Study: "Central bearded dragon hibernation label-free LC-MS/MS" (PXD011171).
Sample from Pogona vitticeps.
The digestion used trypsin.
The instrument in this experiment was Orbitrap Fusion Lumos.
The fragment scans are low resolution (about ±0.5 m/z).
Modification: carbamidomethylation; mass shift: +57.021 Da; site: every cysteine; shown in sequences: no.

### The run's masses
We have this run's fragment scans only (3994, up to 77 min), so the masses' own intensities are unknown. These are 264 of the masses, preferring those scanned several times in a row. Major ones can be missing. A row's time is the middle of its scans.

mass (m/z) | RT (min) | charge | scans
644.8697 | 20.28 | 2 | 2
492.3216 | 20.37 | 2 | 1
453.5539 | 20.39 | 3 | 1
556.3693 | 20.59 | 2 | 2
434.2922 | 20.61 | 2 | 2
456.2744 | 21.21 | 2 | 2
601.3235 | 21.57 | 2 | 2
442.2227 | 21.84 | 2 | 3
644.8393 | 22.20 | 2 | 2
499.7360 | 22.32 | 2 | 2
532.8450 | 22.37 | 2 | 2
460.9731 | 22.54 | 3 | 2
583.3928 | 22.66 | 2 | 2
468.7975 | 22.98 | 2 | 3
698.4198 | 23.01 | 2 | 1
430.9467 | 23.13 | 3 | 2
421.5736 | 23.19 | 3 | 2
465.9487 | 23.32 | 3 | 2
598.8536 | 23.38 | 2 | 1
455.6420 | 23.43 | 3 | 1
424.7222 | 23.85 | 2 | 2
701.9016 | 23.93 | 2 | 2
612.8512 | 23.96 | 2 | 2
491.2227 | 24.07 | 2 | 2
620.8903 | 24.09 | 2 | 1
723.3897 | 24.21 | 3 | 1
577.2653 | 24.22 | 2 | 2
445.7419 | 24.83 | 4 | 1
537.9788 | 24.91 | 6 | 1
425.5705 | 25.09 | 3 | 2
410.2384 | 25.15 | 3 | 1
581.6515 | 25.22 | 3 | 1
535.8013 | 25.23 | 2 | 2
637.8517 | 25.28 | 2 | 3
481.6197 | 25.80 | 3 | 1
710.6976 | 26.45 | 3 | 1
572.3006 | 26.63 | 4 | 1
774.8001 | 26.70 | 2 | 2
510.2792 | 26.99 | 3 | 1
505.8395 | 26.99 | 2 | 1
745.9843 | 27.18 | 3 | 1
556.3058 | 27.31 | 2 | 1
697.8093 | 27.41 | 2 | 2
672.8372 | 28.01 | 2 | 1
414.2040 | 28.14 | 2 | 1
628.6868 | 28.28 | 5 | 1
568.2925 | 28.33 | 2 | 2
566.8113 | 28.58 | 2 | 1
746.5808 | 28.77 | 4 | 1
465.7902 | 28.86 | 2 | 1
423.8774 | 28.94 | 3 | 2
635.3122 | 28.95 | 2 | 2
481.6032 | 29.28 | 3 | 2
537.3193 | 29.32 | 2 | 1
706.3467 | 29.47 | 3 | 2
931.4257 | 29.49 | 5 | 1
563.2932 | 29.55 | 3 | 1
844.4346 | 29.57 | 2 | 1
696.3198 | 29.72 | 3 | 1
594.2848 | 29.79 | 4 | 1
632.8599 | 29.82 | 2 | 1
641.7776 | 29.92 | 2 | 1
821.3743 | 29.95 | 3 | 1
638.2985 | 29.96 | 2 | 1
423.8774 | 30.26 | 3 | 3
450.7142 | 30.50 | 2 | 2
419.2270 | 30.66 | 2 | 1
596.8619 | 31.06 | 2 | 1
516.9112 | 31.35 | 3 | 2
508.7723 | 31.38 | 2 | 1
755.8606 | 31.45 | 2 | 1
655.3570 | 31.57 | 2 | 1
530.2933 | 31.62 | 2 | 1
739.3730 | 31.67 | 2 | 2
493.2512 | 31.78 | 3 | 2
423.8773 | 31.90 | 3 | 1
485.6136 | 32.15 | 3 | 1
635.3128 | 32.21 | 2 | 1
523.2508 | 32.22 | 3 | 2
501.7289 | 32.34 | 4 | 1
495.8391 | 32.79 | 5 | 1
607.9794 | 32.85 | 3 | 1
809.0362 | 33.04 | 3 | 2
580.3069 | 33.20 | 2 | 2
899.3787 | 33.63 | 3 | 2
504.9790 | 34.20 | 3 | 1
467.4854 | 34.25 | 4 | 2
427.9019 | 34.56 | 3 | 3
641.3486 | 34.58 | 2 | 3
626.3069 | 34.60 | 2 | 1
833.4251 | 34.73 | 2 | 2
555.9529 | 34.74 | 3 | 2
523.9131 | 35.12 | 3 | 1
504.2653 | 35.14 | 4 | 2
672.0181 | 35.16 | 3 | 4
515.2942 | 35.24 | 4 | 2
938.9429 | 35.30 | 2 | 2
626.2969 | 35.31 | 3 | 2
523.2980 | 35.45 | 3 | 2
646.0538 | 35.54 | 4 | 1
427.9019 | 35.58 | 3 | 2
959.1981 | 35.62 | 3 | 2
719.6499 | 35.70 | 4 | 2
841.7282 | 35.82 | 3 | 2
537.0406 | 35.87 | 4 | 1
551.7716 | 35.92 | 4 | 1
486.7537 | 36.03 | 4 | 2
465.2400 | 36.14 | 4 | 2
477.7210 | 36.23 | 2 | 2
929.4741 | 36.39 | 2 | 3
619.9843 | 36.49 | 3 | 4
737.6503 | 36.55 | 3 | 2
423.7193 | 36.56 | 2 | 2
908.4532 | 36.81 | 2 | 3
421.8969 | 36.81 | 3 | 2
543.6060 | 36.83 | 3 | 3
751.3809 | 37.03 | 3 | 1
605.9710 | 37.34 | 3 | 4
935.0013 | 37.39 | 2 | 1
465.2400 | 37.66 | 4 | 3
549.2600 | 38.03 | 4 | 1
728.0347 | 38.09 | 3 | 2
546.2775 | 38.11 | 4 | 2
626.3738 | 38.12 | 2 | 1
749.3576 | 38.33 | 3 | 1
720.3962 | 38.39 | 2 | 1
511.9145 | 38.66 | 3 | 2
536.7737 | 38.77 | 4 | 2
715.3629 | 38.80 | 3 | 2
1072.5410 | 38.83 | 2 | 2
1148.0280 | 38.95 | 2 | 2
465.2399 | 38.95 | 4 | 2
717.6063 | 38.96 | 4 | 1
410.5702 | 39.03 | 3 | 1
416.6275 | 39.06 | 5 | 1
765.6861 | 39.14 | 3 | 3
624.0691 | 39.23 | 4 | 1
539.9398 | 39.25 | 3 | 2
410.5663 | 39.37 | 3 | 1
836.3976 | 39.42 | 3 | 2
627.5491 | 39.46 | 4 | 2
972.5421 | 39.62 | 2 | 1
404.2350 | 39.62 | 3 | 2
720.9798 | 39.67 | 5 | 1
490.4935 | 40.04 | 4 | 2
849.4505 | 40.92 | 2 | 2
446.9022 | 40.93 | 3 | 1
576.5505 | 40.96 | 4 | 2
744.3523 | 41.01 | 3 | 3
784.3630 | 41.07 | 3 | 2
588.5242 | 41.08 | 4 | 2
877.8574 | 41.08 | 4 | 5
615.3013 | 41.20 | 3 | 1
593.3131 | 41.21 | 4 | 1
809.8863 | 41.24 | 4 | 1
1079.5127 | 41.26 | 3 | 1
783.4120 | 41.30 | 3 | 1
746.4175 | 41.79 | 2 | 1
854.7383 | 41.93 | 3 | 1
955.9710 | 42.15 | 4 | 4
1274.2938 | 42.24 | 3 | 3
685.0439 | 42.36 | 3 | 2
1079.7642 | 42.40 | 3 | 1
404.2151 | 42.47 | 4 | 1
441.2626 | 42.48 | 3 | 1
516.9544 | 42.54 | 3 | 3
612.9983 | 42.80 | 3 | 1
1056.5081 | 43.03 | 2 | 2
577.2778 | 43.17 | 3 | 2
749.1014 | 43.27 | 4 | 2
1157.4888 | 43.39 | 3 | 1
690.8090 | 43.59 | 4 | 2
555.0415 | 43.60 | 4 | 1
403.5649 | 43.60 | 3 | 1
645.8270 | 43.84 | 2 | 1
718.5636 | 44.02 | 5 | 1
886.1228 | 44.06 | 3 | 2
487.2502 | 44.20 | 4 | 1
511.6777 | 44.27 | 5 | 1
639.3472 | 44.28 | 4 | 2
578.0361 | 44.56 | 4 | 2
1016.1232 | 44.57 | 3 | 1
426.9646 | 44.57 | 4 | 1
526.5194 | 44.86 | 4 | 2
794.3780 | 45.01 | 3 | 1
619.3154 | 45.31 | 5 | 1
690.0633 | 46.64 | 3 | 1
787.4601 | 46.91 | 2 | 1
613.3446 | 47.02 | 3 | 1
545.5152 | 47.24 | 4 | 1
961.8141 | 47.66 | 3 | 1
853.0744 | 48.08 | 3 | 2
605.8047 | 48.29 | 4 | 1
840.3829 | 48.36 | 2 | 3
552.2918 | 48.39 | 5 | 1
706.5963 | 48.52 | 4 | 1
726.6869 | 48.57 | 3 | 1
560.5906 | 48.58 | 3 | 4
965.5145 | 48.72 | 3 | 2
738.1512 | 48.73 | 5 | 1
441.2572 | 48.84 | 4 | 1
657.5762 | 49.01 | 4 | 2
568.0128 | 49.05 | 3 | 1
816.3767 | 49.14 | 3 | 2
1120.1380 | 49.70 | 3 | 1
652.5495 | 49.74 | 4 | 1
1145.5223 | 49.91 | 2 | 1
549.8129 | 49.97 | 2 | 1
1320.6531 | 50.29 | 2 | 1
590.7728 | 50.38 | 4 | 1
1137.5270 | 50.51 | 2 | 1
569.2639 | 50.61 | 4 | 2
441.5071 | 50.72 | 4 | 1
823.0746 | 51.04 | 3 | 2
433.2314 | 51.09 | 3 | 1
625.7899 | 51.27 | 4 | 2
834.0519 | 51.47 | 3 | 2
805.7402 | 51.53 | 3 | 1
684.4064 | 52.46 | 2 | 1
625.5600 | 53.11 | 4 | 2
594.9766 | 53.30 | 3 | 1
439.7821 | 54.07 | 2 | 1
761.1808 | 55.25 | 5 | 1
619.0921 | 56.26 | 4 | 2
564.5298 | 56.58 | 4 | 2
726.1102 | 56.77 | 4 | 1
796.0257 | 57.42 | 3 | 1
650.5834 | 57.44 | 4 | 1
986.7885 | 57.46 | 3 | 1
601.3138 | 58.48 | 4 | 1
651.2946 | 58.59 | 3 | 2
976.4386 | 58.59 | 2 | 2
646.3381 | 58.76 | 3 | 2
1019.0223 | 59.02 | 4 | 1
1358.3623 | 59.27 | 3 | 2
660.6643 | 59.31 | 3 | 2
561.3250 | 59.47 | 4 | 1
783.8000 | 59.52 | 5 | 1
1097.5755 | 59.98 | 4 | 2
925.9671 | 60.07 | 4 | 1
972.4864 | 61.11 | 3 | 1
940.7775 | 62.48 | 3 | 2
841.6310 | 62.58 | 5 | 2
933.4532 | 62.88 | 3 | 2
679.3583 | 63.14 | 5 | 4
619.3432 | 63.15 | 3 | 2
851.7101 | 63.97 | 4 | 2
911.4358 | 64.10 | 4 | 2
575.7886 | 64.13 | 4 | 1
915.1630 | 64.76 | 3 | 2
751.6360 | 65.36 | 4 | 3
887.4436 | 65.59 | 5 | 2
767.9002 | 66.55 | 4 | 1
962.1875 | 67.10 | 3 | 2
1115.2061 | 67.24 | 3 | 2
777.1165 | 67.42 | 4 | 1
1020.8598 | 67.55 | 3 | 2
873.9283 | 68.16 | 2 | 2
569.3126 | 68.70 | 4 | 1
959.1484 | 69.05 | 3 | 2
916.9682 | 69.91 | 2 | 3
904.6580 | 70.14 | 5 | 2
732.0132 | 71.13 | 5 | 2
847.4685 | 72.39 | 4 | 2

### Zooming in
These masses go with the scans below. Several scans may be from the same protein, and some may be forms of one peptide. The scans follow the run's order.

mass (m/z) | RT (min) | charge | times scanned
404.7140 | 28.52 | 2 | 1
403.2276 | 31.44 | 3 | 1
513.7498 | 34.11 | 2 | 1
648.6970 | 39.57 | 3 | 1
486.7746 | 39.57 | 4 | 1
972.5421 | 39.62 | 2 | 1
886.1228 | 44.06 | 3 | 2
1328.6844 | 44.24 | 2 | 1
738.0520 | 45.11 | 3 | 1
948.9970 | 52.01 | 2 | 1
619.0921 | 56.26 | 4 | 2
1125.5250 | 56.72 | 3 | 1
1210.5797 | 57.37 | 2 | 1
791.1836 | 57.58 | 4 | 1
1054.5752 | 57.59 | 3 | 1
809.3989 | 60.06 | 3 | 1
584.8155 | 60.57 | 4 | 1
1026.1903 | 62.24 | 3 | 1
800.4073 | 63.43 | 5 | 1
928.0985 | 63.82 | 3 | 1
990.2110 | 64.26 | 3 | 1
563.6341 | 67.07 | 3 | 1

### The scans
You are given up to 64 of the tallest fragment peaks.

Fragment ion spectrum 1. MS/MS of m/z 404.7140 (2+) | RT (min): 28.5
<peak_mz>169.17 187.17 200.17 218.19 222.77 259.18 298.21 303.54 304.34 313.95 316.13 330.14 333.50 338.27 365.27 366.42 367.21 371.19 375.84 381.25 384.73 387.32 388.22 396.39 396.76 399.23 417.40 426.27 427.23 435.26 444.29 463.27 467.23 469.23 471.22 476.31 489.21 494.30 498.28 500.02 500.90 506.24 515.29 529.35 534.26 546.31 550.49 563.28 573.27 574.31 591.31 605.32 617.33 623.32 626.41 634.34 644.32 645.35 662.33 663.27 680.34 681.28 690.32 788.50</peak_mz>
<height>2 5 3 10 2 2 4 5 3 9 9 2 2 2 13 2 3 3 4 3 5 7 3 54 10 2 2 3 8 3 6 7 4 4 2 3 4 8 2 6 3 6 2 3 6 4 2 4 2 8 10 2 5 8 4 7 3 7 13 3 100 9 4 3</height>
Candidate peptides:
- KGEEFAK: 0.99
From: Malate dehydrogenase (MDH2, A0ABM5EMH6)
Fragment annotation: 218.19 -> y2+ | 365.27 -> y3+ | 494.30 -> y4+ | 623.32 -> y5+ | 680.34 -> y6+ | 444.29 -> b4+ | 591.31 -> b5+ | 662.33 -> b6+ | 200.17 -> y2-H2O+ | 476.31 -> y4-H2O+ | 605.32 -> y5-H2O+ | 169.17 -> b2-NH3+ | 298.21 -> b3-NH3+ | 426.27 -> b4-H2O+ | 427.23 -> b4-NH3+ | 573.27 -> b5-H2O+ | 574.31 -> b5-NH3+ | 644.32 -> b6-H2O+ | 645.35 -> b6-NH3+ | 366.42 -> y3+ isotope | 681.28 -> y6+ isotope

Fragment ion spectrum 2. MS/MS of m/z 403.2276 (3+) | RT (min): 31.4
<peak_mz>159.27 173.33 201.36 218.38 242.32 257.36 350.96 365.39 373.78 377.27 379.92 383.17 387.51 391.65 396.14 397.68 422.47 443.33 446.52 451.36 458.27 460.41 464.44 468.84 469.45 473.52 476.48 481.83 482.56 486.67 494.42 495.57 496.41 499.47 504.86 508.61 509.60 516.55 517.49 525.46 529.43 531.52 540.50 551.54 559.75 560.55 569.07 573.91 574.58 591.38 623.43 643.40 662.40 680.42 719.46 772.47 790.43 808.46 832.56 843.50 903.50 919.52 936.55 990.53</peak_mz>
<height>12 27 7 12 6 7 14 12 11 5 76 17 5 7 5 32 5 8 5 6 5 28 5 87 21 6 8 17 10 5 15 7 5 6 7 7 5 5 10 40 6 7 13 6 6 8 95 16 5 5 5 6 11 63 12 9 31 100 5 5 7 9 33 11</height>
Against scan 1, the neutral mass is about 399.25 Da heavier. Shared peaks include that scan's y2+, y3+, y4+, y5+ and y6+. Shifted by that mass: scan 1's b4+ to 843.50 (b8+ here), b5+ to 990.53 (b9+ here).
Candidate peptides:
- ASIKKGEEFAK: 0.99
From: Malate dehydrogenase (MDH2, A0ABM5EMH6)
Fragment annotation: 218.38 -> y2+ | 365.39 -> y3+ | 494.42 -> y4+ | 623.43 -> y5+ | 680.42 -> y6+ | 808.46 -> y7+ | 936.55 -> y8+ | 468.84 -> y8++ | 525.46 -> y9++ | 350.96 -> y9+++ | 569.07 -> y10++ | 379.92 -> y10+++ | 159.27 -> b2+ | 843.50 -> b8+ | 422.47 -> b8++ | 990.53 -> b9+ | 531.52 -> b10++ | 476.48 -> y4-H2O+ | 662.40 -> y6-H2O+ | 919.52 -> y8-NH3+ | 397.68 -> precursor-H2O+++

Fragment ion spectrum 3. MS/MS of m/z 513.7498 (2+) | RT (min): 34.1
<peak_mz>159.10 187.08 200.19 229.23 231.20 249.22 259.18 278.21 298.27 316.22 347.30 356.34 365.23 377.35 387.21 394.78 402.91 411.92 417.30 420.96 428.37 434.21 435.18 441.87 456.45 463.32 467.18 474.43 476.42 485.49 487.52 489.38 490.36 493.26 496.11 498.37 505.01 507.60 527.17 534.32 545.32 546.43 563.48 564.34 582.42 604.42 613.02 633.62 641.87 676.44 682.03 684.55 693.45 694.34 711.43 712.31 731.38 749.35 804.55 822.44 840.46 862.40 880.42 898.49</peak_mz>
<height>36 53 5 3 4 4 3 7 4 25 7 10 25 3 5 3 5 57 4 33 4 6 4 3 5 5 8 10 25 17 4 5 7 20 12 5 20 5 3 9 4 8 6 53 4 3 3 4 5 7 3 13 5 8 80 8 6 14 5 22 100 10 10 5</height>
Candidate peptides:
- GEEFAKSMK: 0.99
From: Malate dehydrogenase (MDH2, A0ABM5EMH6)
Fragment annotation: 278.21 -> y2+ | 365.23 -> y3+ | 493.26 -> y4+ | 564.34 -> y5+ | 711.43 -> y6+ | 356.34 -> y6++ | 840.46 -> y7+ | 420.96 -> y7++ | 485.49 -> y8++ | 187.08 -> b2+ | 316.22 -> b3+ | 463.32 -> b4+ | 534.32 -> b5+ | 749.35 -> b7+ | 880.42 -> b8+ | 546.43 -> y5-H2O+ | 693.45 -> y6-H2O+ | 694.34 -> y6-NH3+ | 822.44 -> y7-H2O+ | 411.92 -> y7-H2O++ | 298.27 -> b3-H2O+ | 731.38 -> b7-H2O+ | 862.40 -> b8-H2O+ | 159.10 -> a2+ | 476.42 -> y8-H2O++ or y4-NH3+ | 505.01 -> precursor-H2O++ | 712.31 -> y6+ isotope

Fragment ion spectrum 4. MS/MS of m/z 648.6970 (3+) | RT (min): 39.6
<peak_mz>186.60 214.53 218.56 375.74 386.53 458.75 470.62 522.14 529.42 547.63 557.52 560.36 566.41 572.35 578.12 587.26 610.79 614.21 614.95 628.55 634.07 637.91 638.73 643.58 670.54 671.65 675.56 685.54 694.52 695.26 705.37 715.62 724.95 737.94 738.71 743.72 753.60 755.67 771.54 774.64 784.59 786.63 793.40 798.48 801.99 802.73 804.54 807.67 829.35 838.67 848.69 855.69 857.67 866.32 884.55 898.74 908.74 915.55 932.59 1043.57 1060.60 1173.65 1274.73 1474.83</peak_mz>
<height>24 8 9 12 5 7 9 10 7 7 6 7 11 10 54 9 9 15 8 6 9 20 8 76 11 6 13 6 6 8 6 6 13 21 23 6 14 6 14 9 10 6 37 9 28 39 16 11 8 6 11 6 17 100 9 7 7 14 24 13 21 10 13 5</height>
Candidate peptides:
- NVKQSITLQQEKESIAK: 0.99
From: ATP synthase subunit b (ATP5PB, A0A6J0SN53)
Fragment annotation: 675.56 -> y6+ | 804.54 -> y7+ | 932.59 -> y8+ | 1060.60 -> y9+ | 1173.65 -> y10+ | 587.26 -> y10++ | 1274.73 -> y11+ | 637.91 -> y11++ | 694.52 -> y12++ | 1474.83 -> y13+ | 737.94 -> y13++ | 801.99 -> y14++ | 866.32 -> y15++ | 578.12 -> y15+++ | 610.79 -> y16+++ | 557.52 -> b5+ | 670.54 -> b6+ | 771.54 -> b7+ | 884.55 -> b8+ | 807.67 -> b14++ | 786.63 -> y7-H2O+ | 1043.57 -> y9-NH3+ | 685.54 -> y12-H2O++ | 753.60 -> b7-H2O+ | 798.48 -> b14-H2O++ | 915.55 -> y16++ or y8-NH3+ | 671.65 -> b6+ isotope

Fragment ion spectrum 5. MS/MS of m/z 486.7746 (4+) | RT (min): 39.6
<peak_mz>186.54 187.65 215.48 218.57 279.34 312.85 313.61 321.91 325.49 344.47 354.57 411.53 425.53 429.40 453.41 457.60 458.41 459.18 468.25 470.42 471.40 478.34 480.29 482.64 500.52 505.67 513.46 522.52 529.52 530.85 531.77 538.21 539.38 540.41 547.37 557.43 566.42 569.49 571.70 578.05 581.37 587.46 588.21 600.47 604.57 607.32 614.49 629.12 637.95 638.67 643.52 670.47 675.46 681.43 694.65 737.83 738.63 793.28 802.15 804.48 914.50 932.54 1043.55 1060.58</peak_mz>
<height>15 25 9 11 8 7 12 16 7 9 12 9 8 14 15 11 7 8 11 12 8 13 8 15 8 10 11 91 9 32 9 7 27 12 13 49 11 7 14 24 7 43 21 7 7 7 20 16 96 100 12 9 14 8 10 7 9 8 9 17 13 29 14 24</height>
Same neutral mass as scan 4, in a different charge state and at about the same time. Recurring here: that scan's y7+, y8+, y9+, y10++, y11++, y12++, y13++ and y14++.
Candidate peptides:
- NVKQSITLQQEKESIAK: 0.99
From: ATP synthase subunit b (ATP5PB, A0A6J0SN53)
Fragment annotation: 547.37 -> y5+ | 675.46 -> y6+ | 804.48 -> y7+ | 932.54 -> y8+ | 1060.58 -> y9+ | 530.85 -> y9++ | 354.57 -> y9+++ | 587.46 -> y10++ | 637.95 -> y11++ | 694.65 -> y12++ | 737.83 -> y13++ | 802.15 -> y14++ | 470.42 -> b4+ | 557.43 -> b5+ | 279.34 -> b5++ | 670.47 -> b6+ | 914.50 -> y8-H2O+ | 1043.55 -> y9-NH3+ | 482.64 -> precursor-H2O++++

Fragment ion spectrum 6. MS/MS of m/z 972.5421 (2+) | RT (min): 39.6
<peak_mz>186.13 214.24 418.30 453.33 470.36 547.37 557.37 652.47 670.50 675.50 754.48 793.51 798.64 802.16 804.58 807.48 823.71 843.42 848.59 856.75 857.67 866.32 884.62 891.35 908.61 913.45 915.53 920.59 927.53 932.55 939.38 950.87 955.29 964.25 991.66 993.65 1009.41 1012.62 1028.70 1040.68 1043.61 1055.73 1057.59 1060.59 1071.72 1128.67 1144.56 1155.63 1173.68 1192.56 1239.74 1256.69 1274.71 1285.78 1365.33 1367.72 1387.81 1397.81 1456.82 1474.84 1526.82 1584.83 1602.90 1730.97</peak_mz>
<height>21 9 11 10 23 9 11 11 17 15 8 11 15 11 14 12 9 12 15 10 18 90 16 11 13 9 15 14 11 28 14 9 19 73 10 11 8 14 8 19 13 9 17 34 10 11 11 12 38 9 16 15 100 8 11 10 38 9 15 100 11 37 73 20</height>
Same neutral mass as scan 5, at another charge and at about the same time. Shared peaks include that scan's b5+, b6+, y5+, y6+, y7+, y8+, y9+ and y14++.
Candidate peptides:
- NVKQSITLQQEKESIAK: 0.99
From: ATP synthase subunit b (ATP5PB, A0A6J0SN53)
Fragment annotation: 418.30 -> y4+ | 547.37 -> y5+ | 675.50 -> y6+ | 804.58 -> y7+ | 932.55 -> y8+ | 1060.59 -> y9+ | 1173.68 -> y10+ | 1274.71 -> y11+ | 1387.81 -> y12+ | 1474.84 -> y13+ | 1602.90 -> y14+ | 802.16 -> y14++ | 1730.97 -> y15+ | 866.32 -> y15++ | 214.24 -> b2+ | 470.36 -> b4+ | 557.37 -> b5+ | 670.50 -> b6+ | 884.62 -> b8+ | 1012.62 -> b9+ | 1397.81 -> b12+ | 1526.82 -> b13+ | 807.48 -> b14++ | 1043.61 -> y9-NH3+ | 1155.63 -> y10-H2O+ | 1256.69 -> y11-H2O+ | 1456.82 -> y13-H2O+ | 453.33 -> b4-NH3+ | 652.47 -> b6-H2O+ | 754.48 -> b7-NH3+ | 186.13 -> a2+ | 915.53 -> y8-NH3+ or y16++

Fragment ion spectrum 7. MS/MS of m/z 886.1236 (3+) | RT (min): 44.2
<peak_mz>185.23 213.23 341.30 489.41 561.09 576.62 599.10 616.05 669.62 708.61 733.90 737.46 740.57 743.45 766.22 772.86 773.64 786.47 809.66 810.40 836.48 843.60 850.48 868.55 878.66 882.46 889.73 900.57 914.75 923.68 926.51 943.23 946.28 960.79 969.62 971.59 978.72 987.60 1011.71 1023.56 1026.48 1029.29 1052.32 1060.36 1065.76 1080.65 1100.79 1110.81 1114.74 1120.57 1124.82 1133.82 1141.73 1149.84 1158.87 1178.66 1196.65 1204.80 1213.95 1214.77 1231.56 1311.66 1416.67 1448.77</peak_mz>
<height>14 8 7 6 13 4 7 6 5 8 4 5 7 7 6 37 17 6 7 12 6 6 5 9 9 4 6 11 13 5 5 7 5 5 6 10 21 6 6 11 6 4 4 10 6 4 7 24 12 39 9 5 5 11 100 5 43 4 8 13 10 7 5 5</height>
Candidate peptides:
- VIQPPACLGGSKHDPQAGGPAEKTGLA: 0.99
From: BolA-like protein 1 (BOLA1, A0A6J0TZN9)
Fragment annotation: 489.41 -> y5+ | 786.47 -> y8+ | 900.57 -> y10+ | 971.59 -> y11+ | 1196.65 -> y13+ | 599.10 -> y13++ | 1311.66 -> y14+ | 1448.77 -> y15+ | 889.73 -> y19++ | 946.28 -> y20++ | 1158.87 -> y24++ | 772.86 -> y24+++ | 213.23 -> b2+ | 341.30 -> b3+ | 1080.65 -> b11+ | 882.46 -> y10-H2O+ | 1178.66 -> y13-H2O+ | 1149.84 -> y24-H2O++ | 185.23 -> a2+ or y2-H2O+

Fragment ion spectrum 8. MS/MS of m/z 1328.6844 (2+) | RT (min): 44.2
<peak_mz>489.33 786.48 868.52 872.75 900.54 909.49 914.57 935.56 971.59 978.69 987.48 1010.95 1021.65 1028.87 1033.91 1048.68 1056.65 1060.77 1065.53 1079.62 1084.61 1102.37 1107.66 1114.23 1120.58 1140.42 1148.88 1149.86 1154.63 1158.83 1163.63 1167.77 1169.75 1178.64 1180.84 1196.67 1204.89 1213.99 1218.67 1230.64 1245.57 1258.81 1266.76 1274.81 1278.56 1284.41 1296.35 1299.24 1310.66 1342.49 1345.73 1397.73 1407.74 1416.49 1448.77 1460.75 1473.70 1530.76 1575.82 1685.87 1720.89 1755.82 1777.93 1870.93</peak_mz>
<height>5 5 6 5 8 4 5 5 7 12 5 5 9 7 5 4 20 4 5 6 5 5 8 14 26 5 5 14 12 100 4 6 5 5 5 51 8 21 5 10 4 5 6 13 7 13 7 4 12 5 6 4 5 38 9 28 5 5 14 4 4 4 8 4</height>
The same neutral mass as scan 7, at another charge and at about the same time. The peaks in common include that scan's y5+, y8+, y10+, y11+, y13+, y15+ and y24++.
Candidate peptides:
- VIQPPACLGGSKHDPQAGGPAEKTGLA: 0.90
From: BolA-like protein 1 (BOLA1, A0A6J0TZN9)
Fragment annotation: 489.33 -> y5+ | 786.48 -> y8+ | 900.54 -> y10+ | 971.59 -> y11+ | 1196.67 -> y13+ | 1448.77 -> y15+ | 1720.89 -> y18+ | 1777.93 -> y19+ | 1158.83 -> y24++ | 1345.73 -> b13+ | 1460.75 -> b14+ | 1685.87 -> b16+ | 1870.93 -> b19+ | 1084.61 -> b22++ | 1284.41 -> b26++ | 1178.64 -> y13-H2O+ | 1149.86 -> y24-H2O++ | 1180.84 -> a12+

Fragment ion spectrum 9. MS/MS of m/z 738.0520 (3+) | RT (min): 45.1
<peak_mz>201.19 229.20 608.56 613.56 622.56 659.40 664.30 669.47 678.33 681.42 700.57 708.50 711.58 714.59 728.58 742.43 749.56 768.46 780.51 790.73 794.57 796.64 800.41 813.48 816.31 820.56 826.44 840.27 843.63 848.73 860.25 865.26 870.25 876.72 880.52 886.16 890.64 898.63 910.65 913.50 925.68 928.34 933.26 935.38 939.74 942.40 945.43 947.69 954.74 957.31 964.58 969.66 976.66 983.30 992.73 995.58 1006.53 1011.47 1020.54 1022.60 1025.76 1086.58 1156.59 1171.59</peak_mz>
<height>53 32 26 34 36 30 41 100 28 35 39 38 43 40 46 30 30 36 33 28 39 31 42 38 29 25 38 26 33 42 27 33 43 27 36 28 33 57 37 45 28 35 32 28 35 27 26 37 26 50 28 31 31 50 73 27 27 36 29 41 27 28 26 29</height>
Candidate peptides:
- DLADEGKAIQDSATQPTVKPK: 0.99
From: (E3-independent) E2 ubiquitin-conjugating enzyme isoform X1 (UBE2O, A0ABM5FMF8)
Fragment annotation: 669.47 -> y6+ | 898.63 -> y8+ | 969.66 -> y9+ | 1171.59 -> y11+ | 742.43 -> y14++ | 957.31 -> y18++ | 992.73 -> y19++ | 229.20 -> b2+ | 800.41 -> b8+ | 913.50 -> b9+ | 1156.59 -> b11+ | 622.56 -> b12++ | 708.50 -> b14++ | 201.19 -> a2+

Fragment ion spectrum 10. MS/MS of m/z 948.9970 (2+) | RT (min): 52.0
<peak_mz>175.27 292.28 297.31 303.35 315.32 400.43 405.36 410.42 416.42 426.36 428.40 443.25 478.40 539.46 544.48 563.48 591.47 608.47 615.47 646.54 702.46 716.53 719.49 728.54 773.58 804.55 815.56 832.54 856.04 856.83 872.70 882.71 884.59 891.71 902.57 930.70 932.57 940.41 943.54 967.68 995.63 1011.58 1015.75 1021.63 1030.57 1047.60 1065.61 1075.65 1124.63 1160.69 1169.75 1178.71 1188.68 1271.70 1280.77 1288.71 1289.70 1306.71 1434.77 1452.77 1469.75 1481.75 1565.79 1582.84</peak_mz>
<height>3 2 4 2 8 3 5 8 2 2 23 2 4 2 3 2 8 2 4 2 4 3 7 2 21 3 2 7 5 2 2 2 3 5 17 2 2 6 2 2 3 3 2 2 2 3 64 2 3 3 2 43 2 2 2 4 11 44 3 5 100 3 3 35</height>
Candidate peptides:
- DAKIYQIYEGTAQIQR: 0.99
From: Medium-chain specific acyl-CoA dehydrogenase, mitochondrial (ACADM, A0A6J0TTM5)
Fragment annotation: 175.27 -> y1+ | 303.35 -> y2+ | 416.42 -> y3+ | 544.48 -> y4+ | 615.47 -> y5+ | 716.53 -> y6+ | 773.58 -> y7+ | 902.57 -> y8+ | 1065.61 -> y9+ | 1178.71 -> y10+ | 1306.71 -> y11+ | 1469.75 -> y12+ | 1582.84 -> y13+ | 856.04 -> y14++ | 891.71 -> y15++ | 315.32 -> b3+ | 428.40 -> b4+ | 591.47 -> b5+ | 719.49 -> b6+ | 832.54 -> b7+ | 995.63 -> b8+ | 1124.63 -> b9+ | 1481.75 -> b13+ | 884.59 -> y8-H2O+ | 1047.60 -> y9-H2O+ | 1160.69 -> y10-H2O+ | 1288.71 -> y11-H2O+ | 1289.70 -> y11-NH3+ | 1452.77 -> y12-NH3+ | 297.31 -> b3-H2O+ | 410.42 -> b4-H2O+ | 702.46 -> b6-NH3+ | 815.56 -> b7-NH3+ | 400.43 -> a4+ | 563.48 -> a5+ | 804.55 -> a7+ | 967.68 -> a8+

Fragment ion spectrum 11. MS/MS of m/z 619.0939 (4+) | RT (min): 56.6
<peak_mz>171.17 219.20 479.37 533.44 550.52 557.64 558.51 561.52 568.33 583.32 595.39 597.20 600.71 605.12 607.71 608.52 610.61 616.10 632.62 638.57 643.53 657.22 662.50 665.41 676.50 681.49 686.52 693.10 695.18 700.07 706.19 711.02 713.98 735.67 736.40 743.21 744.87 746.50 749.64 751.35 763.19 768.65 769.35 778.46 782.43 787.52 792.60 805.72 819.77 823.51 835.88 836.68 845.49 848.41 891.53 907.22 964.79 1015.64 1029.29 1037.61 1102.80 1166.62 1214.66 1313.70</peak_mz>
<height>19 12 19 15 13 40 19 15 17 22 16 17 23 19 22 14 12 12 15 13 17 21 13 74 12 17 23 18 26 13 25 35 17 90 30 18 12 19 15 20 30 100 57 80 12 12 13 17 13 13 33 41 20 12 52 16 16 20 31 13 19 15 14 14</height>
Candidate peptides:
- GIVFEDVRVPKENVLLGEGAGFK: 0.99
From: Medium-chain specific acyl-CoA dehydrogenase, mitochondrial (ACADM, A0A6J0TTM5)
Fragment annotation: 479.37 -> y5+ | 665.41 -> y7+ | 778.46 -> y8+ | 891.53 -> y9+ | 681.49 -> y13++ | 907.22 -> y17++ | 964.79 -> y18++ | 1029.29 -> y19++ | 1102.80 -> y20++ | 735.67 -> y20+++ | 768.65 -> y21+++ | 171.17 -> b2+ | 1015.64 -> b9+ | 676.50 -> b12-H2O++

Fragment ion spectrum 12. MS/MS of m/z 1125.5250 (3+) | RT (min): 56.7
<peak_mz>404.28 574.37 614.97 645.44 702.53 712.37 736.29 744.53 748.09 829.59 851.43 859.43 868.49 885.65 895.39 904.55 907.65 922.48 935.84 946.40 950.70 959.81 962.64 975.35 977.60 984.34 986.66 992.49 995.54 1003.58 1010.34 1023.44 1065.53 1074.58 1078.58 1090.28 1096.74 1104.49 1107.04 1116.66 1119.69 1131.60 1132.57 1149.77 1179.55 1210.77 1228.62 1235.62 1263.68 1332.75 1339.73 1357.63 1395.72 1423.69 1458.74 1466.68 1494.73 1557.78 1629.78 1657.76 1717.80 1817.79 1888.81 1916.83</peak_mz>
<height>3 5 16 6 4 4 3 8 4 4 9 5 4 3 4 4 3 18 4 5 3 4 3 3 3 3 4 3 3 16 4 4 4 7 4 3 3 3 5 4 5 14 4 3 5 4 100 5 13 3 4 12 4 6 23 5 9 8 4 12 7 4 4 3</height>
Candidate peptides:
- YLGRMTEAPLMCAYCVTEPGAGSDVAGIQTR: 0.99
From: Medium-chain specific acyl-CoA dehydrogenase, mitochondrial (ACADM, A0A6J0TTM5)
Fragment annotation: 404.28 -> y3+ | 574.37 -> y5+ | 645.44 -> y6+ | 744.53 -> y7+ | 946.40 -> y9+ | 1003.58 -> y10+ | 1074.58 -> y11+ | 1131.60 -> y12+ | 1228.62 -> y13+ | 614.97 -> y13++ | 1357.63 -> y14+ | 1458.74 -> y15+ | 1557.78 -> y16+ | 1717.80 -> y17+ | 851.43 -> b7+ | 922.48 -> b8+ | 1263.68 -> b11+ | 1423.69 -> b12+ | 712.37 -> b12++ | 1494.73 -> b13+ | 1657.76 -> b14+ | 829.59 -> b14++ | 1817.79 -> b15+ | 1916.83 -> b16+ | 1339.73 -> y14-H2O+ | 904.55 -> b8-H2O+ | 1235.62 -> a11+ | 1395.72 -> a12+ | 1466.68 -> a13+ | 1629.78 -> a14+

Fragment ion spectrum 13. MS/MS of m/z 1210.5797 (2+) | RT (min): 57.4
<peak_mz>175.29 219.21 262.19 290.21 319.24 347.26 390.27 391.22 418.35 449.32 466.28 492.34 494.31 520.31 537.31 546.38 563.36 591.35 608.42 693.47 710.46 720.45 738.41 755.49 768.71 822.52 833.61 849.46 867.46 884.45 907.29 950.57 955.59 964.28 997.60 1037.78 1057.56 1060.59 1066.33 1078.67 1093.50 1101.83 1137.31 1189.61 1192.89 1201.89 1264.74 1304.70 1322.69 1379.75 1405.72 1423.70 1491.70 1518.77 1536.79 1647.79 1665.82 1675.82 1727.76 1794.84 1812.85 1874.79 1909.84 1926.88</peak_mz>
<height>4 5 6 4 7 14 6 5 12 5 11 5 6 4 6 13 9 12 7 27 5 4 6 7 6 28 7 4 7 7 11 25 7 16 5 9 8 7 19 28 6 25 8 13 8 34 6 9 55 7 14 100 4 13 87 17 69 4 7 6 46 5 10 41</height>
Candidate peptides:
- FAAGFNFELTDEQKEFQATAR: 0.99
From: Medium-chain specific acyl-CoA dehydrogenase, mitochondrial (ACADM, A0A6J0TTM5)
Fragment annotation: 175.29 -> y1+ | 418.35 -> y4+ | 546.38 -> y5+ | 693.47 -> y6+ | 822.52 -> y7+ | 950.57 -> y8+ | 1078.67 -> y9+ | 1322.69 -> y11+ | 1423.70 -> y12+ | 1536.79 -> y13+ | 1665.82 -> y14+ | 833.61 -> y14++ | 1812.85 -> y15+ | 907.29 -> y15++ | 1926.88 -> y16+ | 964.28 -> y16++ | 1066.33 -> y18++ | 1101.83 -> y19++ | 1137.31 -> y20++ | 219.21 -> b2+ | 290.21 -> b3+ | 494.31 -> b5+ | 608.42 -> b6+ | 755.49 -> b7+ | 884.45 -> b8+ | 997.60 -> b9+ | 1727.76 -> b15+ | 1874.79 -> b16+ | 1060.59 -> y9-H2O+ | 1189.61 -> y10-H2O+ | 1304.70 -> y11-H2O+ | 1405.72 -> y12-H2O+ | 1518.77 -> y13-H2O+ | 1647.79 -> y14-H2O+ | 1794.84 -> y15-H2O+ | 591.35 -> b6-NH3+ | 738.41 -> b7-NH3+ | 867.46 -> b8-NH3+ | 262.19 -> a3+ | 319.24 -> a4+ | 466.28 -> a5+ | 347.26 -> y3+ or b4+ | 1037.78 -> y17++ or b18++ | 1201.89 -> precursor-H2O++

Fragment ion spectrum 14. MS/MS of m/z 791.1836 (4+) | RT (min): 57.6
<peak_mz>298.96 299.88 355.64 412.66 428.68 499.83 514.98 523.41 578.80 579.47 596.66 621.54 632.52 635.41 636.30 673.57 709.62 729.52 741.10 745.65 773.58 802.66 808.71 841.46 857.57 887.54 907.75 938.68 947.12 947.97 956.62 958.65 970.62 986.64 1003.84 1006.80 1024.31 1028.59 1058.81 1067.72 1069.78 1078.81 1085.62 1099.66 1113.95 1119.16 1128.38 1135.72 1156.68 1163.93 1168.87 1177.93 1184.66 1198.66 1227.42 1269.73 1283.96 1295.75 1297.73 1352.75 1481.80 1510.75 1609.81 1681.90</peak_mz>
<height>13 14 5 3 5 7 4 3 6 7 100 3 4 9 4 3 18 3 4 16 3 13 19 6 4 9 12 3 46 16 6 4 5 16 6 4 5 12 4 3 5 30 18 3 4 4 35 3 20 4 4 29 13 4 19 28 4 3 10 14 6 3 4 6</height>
Candidate peptides:
- AEVKGFLGPEQLPDSLKGCEVVVIPAGVPR: 0.99
From: Malate dehydrogenase (MDH2, A0ABM5EMH6)
Fragment annotation: 596.66 -> y6+ | 298.96 -> y6++ | 709.62 -> y7+ | 355.64 -> y7++ | 808.71 -> y8+ | 907.75 -> y9+ | 1006.80 -> y10+ | 1135.72 -> y11+ | 1295.75 -> y12+ | 1352.75 -> y13+ | 741.10 -> y14++ | 947.12 -> y18++ | 1003.84 -> y19++ | 1067.72 -> y20++ | 632.52 -> b6+ | 745.65 -> b7+ | 802.66 -> b8+ | 1028.59 -> b10+ | 514.98 -> b10++ | 1156.68 -> b11+ | 1269.73 -> b12+ | 635.41 -> b12++ | 1681.90 -> b16+ | 1078.81 -> b20++ | 1128.38 -> b21++ | 1177.93 -> b22++ | 1227.42 -> b23++ | 1283.96 -> b24++ | 1058.81 -> y20-H2O++ | 887.54 -> y25-H2O+++ | 1069.78 -> b20-H2O++ | 1168.87 -> b22-H2O++

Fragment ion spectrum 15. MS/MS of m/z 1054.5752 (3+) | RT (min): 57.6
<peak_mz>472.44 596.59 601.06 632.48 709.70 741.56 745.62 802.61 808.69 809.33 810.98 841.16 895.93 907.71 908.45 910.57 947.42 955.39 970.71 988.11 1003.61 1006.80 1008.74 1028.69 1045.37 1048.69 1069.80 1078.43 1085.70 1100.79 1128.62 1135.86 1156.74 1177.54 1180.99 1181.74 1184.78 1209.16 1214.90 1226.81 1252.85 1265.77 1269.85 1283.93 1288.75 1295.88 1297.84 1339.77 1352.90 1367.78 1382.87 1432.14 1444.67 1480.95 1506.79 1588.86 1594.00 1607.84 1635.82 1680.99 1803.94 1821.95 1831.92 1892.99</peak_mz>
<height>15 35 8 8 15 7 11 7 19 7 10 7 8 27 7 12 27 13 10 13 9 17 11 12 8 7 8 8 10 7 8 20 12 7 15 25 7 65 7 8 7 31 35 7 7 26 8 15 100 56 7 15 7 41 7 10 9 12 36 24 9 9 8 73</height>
The same neutral mass as scan 14, at another charge and at about the same time. Recurring here: scan 14's y8+, y9+, y10+, y11+, y12+, y13+, y18++ and y19++.
Candidate peptides:
- AEVKGFLGPEQLPDSLKGCEVVVIPAGVPR: 0.99
From: Malate dehydrogenase (MDH2, A0ABM5EMH6)
Fragment annotation: 596.59 -> y6+ | 709.70 -> y7+ | 808.69 -> y8+ | 907.71 -> y9+ | 1006.80 -> y10+ | 1135.86 -> y11+ | 1295.88 -> y12+ | 1352.90 -> y13+ | 1480.95 -> y14+ | 1594.00 -> y15+ | 1680.99 -> y16+ | 841.16 -> y16++ | 1892.99 -> y18+ | 947.42 -> y18++ | 1003.61 -> y19++ | 1180.99 -> y22++ | 1209.16 -> y23++ | 1265.77 -> y24++ | 1432.14 -> y27++ | 988.11 -> y28+++ | 632.48 -> b6+ | 745.62 -> b7+ | 802.61 -> b8+ | 1028.69 -> b10+ | 1156.74 -> b11+ | 1269.85 -> b12+ | 1283.93 -> b24++ | 1252.85 -> b12-NH3+ | 1069.80 -> b20-H2O++ | 1367.78 -> y26++ or b26++ | 1048.69 -> precursor-H2O+++

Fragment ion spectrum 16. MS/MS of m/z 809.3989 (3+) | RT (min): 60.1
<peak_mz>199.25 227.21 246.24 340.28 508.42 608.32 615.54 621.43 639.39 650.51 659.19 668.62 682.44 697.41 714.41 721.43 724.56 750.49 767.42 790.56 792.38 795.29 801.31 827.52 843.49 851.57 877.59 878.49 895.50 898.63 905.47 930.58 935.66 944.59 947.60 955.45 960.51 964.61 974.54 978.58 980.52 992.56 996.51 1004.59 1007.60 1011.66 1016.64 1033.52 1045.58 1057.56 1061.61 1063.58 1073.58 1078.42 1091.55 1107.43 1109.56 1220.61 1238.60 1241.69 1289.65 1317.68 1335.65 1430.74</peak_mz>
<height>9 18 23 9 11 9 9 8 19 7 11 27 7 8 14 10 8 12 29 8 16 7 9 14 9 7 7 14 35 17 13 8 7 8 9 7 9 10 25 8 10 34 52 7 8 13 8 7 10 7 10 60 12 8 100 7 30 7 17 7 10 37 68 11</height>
Candidate peptides:
- GSQEYRALSVPELTQQMFDAR: 0.99
From: Tubulin beta chain (TUBB1, A0A6J0UPE5)
Fragment annotation: 246.24 -> y2+ | 508.42 -> y4+ | 639.39 -> y5+ | 767.42 -> y6+ | 895.50 -> y7+ | 996.51 -> y8+ | 1109.56 -> y9+ | 1238.60 -> y10+ | 1335.65 -> y11+ | 668.62 -> y11++ | 790.56 -> y20+++ | 721.43 -> b6+ | 792.38 -> b7+ | 905.47 -> b8+ | 992.56 -> b9+ | 1317.68 -> b12+ | 1430.74 -> b13+ | 1033.52 -> b18++ | 878.49 -> y7-NH3+ | 978.58 -> y8-H2O+ | 1220.61 -> y10-H2O+ | 974.54 -> b9-H2O+ | 1073.58 -> b10-H2O+ | 650.51 -> b12-H2O++

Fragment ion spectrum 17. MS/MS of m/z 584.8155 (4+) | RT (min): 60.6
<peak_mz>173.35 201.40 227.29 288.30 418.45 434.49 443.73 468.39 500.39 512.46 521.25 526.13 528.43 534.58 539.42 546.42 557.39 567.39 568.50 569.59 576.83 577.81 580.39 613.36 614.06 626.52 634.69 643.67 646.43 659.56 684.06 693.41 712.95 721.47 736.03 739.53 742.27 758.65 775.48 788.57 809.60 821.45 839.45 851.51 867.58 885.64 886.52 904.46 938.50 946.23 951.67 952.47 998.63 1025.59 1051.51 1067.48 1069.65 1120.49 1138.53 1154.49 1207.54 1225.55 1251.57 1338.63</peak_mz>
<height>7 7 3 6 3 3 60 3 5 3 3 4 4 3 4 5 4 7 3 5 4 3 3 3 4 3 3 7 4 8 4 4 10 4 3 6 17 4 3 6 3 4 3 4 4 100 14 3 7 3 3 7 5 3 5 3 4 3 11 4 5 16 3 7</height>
Candidate peptides:
- ISSFEEKMVSEAIPELKASIK: 0.99
From: Malate dehydrogenase (MDH2, A0ABM5EMH6)
Fragment annotation: 418.45 -> y4+ | 546.42 -> y5+ | 659.56 -> y6+ | 788.57 -> y7+ | 885.64 -> y8+ | 443.73 -> y8++ | 998.63 -> y9+ | 1069.65 -> y10+ | 643.67 -> y12++ | 758.65 -> y14++ | 712.95 -> y19+++ | 288.30 -> b3+ | 693.41 -> b6+ | 821.45 -> b7+ | 952.47 -> b8+ | 1051.51 -> b9+ | 1138.53 -> b10+ | 1338.63 -> b12+ | 839.45 -> b15++ | 528.43 -> y5-H2O+ | 867.58 -> y8-H2O+ | 886.52 -> y8+ isotope

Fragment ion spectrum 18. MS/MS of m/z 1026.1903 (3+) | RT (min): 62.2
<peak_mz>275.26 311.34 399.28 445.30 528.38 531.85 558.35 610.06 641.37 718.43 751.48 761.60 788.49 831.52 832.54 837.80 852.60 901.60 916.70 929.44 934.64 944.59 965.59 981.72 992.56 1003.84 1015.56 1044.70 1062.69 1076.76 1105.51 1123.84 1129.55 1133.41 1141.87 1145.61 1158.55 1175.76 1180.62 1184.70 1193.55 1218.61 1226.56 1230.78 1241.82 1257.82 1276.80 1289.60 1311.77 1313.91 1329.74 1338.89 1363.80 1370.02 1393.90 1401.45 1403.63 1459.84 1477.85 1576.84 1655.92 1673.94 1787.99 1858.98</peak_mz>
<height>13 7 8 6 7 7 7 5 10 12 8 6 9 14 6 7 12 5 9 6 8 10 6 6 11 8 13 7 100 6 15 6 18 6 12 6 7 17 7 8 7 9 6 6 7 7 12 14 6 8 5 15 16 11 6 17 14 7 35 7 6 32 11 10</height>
Candidate peptides:
- NCPEAM[+15.9949]ICIIANPVNSTIPITSEIFKK: 0.99
From: Malate dehydrogenase (MDH2, A0ABM5EMH6)
Fragment annotation: 275.26 -> y2+ | 751.48 -> y6+ | 852.60 -> y7+ | 965.59 -> y8+ | 1062.69 -> y9+ | 531.85 -> y9++ | 1175.76 -> y10+ | 1276.80 -> y11+ | 1363.80 -> y12+ | 1477.85 -> y13+ | 1576.84 -> y14+ | 1673.94 -> y15+ | 837.80 -> y15++ | 1787.99 -> y16+ | 1858.98 -> y17+ | 992.56 -> b8+ | 1105.51 -> b9+ | 1218.61 -> b10+ | 1289.60 -> b11+ | 1403.63 -> b12+ | 1044.70 -> y9-H2O+ | 1459.84 -> y13-H2O+ | 1655.92 -> y15-H2O+

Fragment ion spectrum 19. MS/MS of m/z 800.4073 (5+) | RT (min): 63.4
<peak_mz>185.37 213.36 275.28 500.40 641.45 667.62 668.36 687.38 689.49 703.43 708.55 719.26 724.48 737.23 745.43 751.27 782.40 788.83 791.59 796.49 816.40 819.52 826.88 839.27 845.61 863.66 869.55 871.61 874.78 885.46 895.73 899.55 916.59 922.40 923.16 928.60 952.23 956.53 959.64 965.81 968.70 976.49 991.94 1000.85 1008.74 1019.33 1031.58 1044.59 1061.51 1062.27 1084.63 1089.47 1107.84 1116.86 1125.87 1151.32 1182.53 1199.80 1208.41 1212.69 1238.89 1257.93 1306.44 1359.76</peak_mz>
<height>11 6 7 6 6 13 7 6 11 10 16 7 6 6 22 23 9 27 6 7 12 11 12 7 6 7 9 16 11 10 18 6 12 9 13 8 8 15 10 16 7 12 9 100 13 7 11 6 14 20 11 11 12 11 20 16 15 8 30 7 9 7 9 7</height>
Candidate peptides:
- NCPEAMICIIANPVNSTIPITSEIFKKHGVYNPNR: 0.99
From: Malate dehydrogenase (MDH2, A0ABM5EMH6)
Fragment annotation: 500.40 -> y4+ | 819.52 -> y7+ | 956.53 -> y8+ | 1084.63 -> y9+ | 1212.69 -> y10+ | 1359.76 -> y11+ | 737.23 -> y12++ | 895.73 -> y15++ | 952.23 -> y16++ | 1000.85 -> y17++ | 667.62 -> y17+++ | 1107.84 -> y19++ | 1151.32 -> y20++ | 1208.41 -> y21++ | 1257.93 -> y22++ | 1306.44 -> y23++ | 275.28 -> b2+ | 703.43 -> b6+ | 816.40 -> b7+ | 976.49 -> b8+ | 1089.47 -> b9+ | 745.43 -> y6-NH3+

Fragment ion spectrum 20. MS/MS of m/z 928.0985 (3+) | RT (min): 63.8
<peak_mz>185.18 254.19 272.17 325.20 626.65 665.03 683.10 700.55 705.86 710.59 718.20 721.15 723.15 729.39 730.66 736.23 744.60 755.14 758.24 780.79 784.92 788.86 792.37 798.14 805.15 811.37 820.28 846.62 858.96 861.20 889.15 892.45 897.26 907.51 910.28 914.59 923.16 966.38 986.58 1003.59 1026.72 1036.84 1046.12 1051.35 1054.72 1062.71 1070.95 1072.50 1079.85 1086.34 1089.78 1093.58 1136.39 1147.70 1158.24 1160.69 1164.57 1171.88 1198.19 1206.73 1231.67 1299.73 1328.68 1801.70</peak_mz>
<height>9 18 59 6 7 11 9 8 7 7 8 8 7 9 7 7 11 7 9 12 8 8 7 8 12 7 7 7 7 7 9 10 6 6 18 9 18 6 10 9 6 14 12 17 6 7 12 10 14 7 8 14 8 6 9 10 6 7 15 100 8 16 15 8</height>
Candidate peptides:
- ALSVPELTQQMFDARNMMTACDPR: 0.90
From: Tubulin beta chain (TUBB1, A0A6J0UPE5)
Fragment annotation: 986.58 -> y16++ | 1036.84 -> y17++ | 1093.58 -> y18++ | 729.39 -> y18+++ | 1158.24 -> y19++ | 1206.73 -> y20++ | 1299.73 -> y22++ | 185.18 -> b2+ | 811.37 -> b8+ | 1801.70 -> b16+ | 1328.68 -> b12-NH3+ | 892.45 -> b16-H2O++ | 254.19 -> b3-H2O+ or y2-H2O+ | 272.17 -> y2+ or b3+

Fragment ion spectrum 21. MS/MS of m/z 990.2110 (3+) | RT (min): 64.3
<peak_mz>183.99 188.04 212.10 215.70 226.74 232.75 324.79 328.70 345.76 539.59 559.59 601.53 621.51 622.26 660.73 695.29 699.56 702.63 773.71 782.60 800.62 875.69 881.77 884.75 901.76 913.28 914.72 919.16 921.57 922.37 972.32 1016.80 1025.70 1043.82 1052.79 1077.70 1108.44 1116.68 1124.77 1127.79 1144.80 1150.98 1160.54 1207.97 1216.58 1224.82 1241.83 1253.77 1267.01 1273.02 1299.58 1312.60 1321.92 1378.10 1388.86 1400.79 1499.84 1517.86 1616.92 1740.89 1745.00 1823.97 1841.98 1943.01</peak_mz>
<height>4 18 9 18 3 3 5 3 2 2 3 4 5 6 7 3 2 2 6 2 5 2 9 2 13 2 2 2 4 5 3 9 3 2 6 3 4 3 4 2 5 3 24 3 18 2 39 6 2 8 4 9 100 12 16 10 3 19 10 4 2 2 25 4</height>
Candidate peptides:
- TIIPLISQCTPKVEFPQDQLTTLIGR: 0.99
From: Malate dehydrogenase (MDH2, A0ABM5EMH6)
Fragment annotation: 559.59 -> y5+ | 660.73 -> y6+ | 773.71 -> y7+ | 901.76 -> y8+ | 1016.80 -> y9+ | 1144.80 -> y10+ | 1241.83 -> y11+ | 621.51 -> y11++ | 1388.86 -> y12+ | 695.29 -> y12++ | 1517.86 -> y13+ | 1616.92 -> y14+ | 1745.00 -> y15+ | 1841.98 -> y16+ | 921.57 -> y16++ | 1943.01 -> y17+ | 972.32 -> y17++ | 1216.58 -> y21++ | 1273.02 -> y22++ | 1378.10 -> y24++ | 919.16 -> y24+++ | 884.75 -> y8-NH3+ | 1499.84 -> y13-H2O+ | 1025.70 -> b18-H2O++ | 1312.60 -> y23-H2O++ or b23++

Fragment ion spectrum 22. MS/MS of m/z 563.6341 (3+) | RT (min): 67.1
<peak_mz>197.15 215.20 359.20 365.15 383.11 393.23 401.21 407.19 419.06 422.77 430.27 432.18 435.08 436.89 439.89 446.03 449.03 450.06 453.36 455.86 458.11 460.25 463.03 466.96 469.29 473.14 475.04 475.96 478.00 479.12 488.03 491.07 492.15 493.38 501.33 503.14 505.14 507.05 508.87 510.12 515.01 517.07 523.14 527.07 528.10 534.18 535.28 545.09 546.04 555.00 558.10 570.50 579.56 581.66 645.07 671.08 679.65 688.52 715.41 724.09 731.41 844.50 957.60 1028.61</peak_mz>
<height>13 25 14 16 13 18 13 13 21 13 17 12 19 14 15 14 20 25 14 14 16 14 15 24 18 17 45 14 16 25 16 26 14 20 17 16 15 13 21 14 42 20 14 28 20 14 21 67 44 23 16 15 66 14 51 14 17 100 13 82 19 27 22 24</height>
Candidate peptides:
- ELASMEALLERLEGK: 0.99
From: Natriuretic peptides A-like (LOC110073098, A0A6J0SRV1)
Fragment annotation: 731.41 -> y6+ | 844.50 -> y7+ | 422.77 -> y7++ | 957.60 -> y8+ | 1028.61 -> y9+ | 515.01 -> y9++ | 579.56 -> y10++ | 645.07 -> y11++ | 688.52 -> y12++ | 724.09 -> y13++ | 401.21 -> b4+ | 383.11 -> b4-H2O+ | 215.20 -> a2+

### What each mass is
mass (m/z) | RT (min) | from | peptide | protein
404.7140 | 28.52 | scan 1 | KGEEFAK | MDH2
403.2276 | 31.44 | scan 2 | ASIKKGEEFAK | MDH2
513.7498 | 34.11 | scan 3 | GEEFAKSMK | MDH2
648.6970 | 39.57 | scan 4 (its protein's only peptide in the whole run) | NVKQSITLQQEKESIAK | ATP5PB (rests on one peptide)
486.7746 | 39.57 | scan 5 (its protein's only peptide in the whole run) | NVKQSITLQQEKESIAK | ATP5PB (rests on one peptide)
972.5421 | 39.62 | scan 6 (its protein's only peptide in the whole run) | NVKQSITLQQEKESIAK | ATP5PB (rests on one peptide)
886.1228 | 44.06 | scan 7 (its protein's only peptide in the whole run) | VIQPPACLGGSKHDPQAGGPAEKTGLA | BOLA1 (rests on one peptide)
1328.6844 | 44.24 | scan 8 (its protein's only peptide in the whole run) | VIQPPACLGGSKHDPQAGGPAEKTGLA | BOLA1 (rests on one peptide)
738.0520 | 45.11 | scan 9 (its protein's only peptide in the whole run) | DLADEGKAIQDSATQPTVKPK | UBE2O (rests on one peptide)
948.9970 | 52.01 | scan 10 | DAKIYQIYEGTAQIQR | ACADM
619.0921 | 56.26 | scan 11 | GIVFEDVRVPKENVLLGEGAGFK | ACADM
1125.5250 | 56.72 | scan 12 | YLGRMTEAPLMCAYCVTEPGAGSDVAGIQTR | ACADM
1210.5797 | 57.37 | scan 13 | FAAGFNFELTDEQKEFQATAR | ACADM
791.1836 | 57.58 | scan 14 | AEVKGFLGPEQLPDSLKGCEVVVIPAGVPR | MDH2
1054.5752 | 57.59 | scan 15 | AEVKGFLGPEQLPDSLKGCEVVVIPAGVPR | MDH2
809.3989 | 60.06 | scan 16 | GSQEYRALSVPELTQQMFDAR | TUBB1
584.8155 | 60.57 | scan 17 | ISSFEEKMVSEAIPELKASIK | MDH2
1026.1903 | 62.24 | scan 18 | NCPEAM[+15.9949]ICIIANPVNSTIPITSEIFKK | MDH2
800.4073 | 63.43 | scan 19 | NCPEAMICIIANPVNSTIPITSEIFKKHGVYNPNR | MDH2
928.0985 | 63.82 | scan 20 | ALSVPELTQQMFDARNMMTACDPR | TUBB1
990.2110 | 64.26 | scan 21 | TIIPLISQCTPKVEFPQDQLTTLIGR | MDH2
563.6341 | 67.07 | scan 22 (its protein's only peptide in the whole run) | ELASMEALLERLEGK | Natriuretic peptides A-like (A0A6J0SRV1) (rests on one peptide)

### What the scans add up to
- Scans 1, 2, 3, 14, 15, 17, 18, 19 and 21: 8 peptides of Malate dehydrogenase (MDH2, A0ABM5EMH6). These scans cover residues 75-104, 131-165, 204-229 and 308-338 of its 338 residues.
- Scans 10, 11, 12 and 13: 4 peptides of Medium-chain specific acyl-CoA dehydrogenase, mitochondrial (ACADM, A0A6J0TTM5). These scans cover residues 34-54, 146-176, 250-272 and 394-409 of its 422 residues.
- Scans 16 and 20: 2 peptides of Tubulin beta chain (TUBB1, A0A6J0UPE5). These scans cover residues 277-306 of its 454 residues.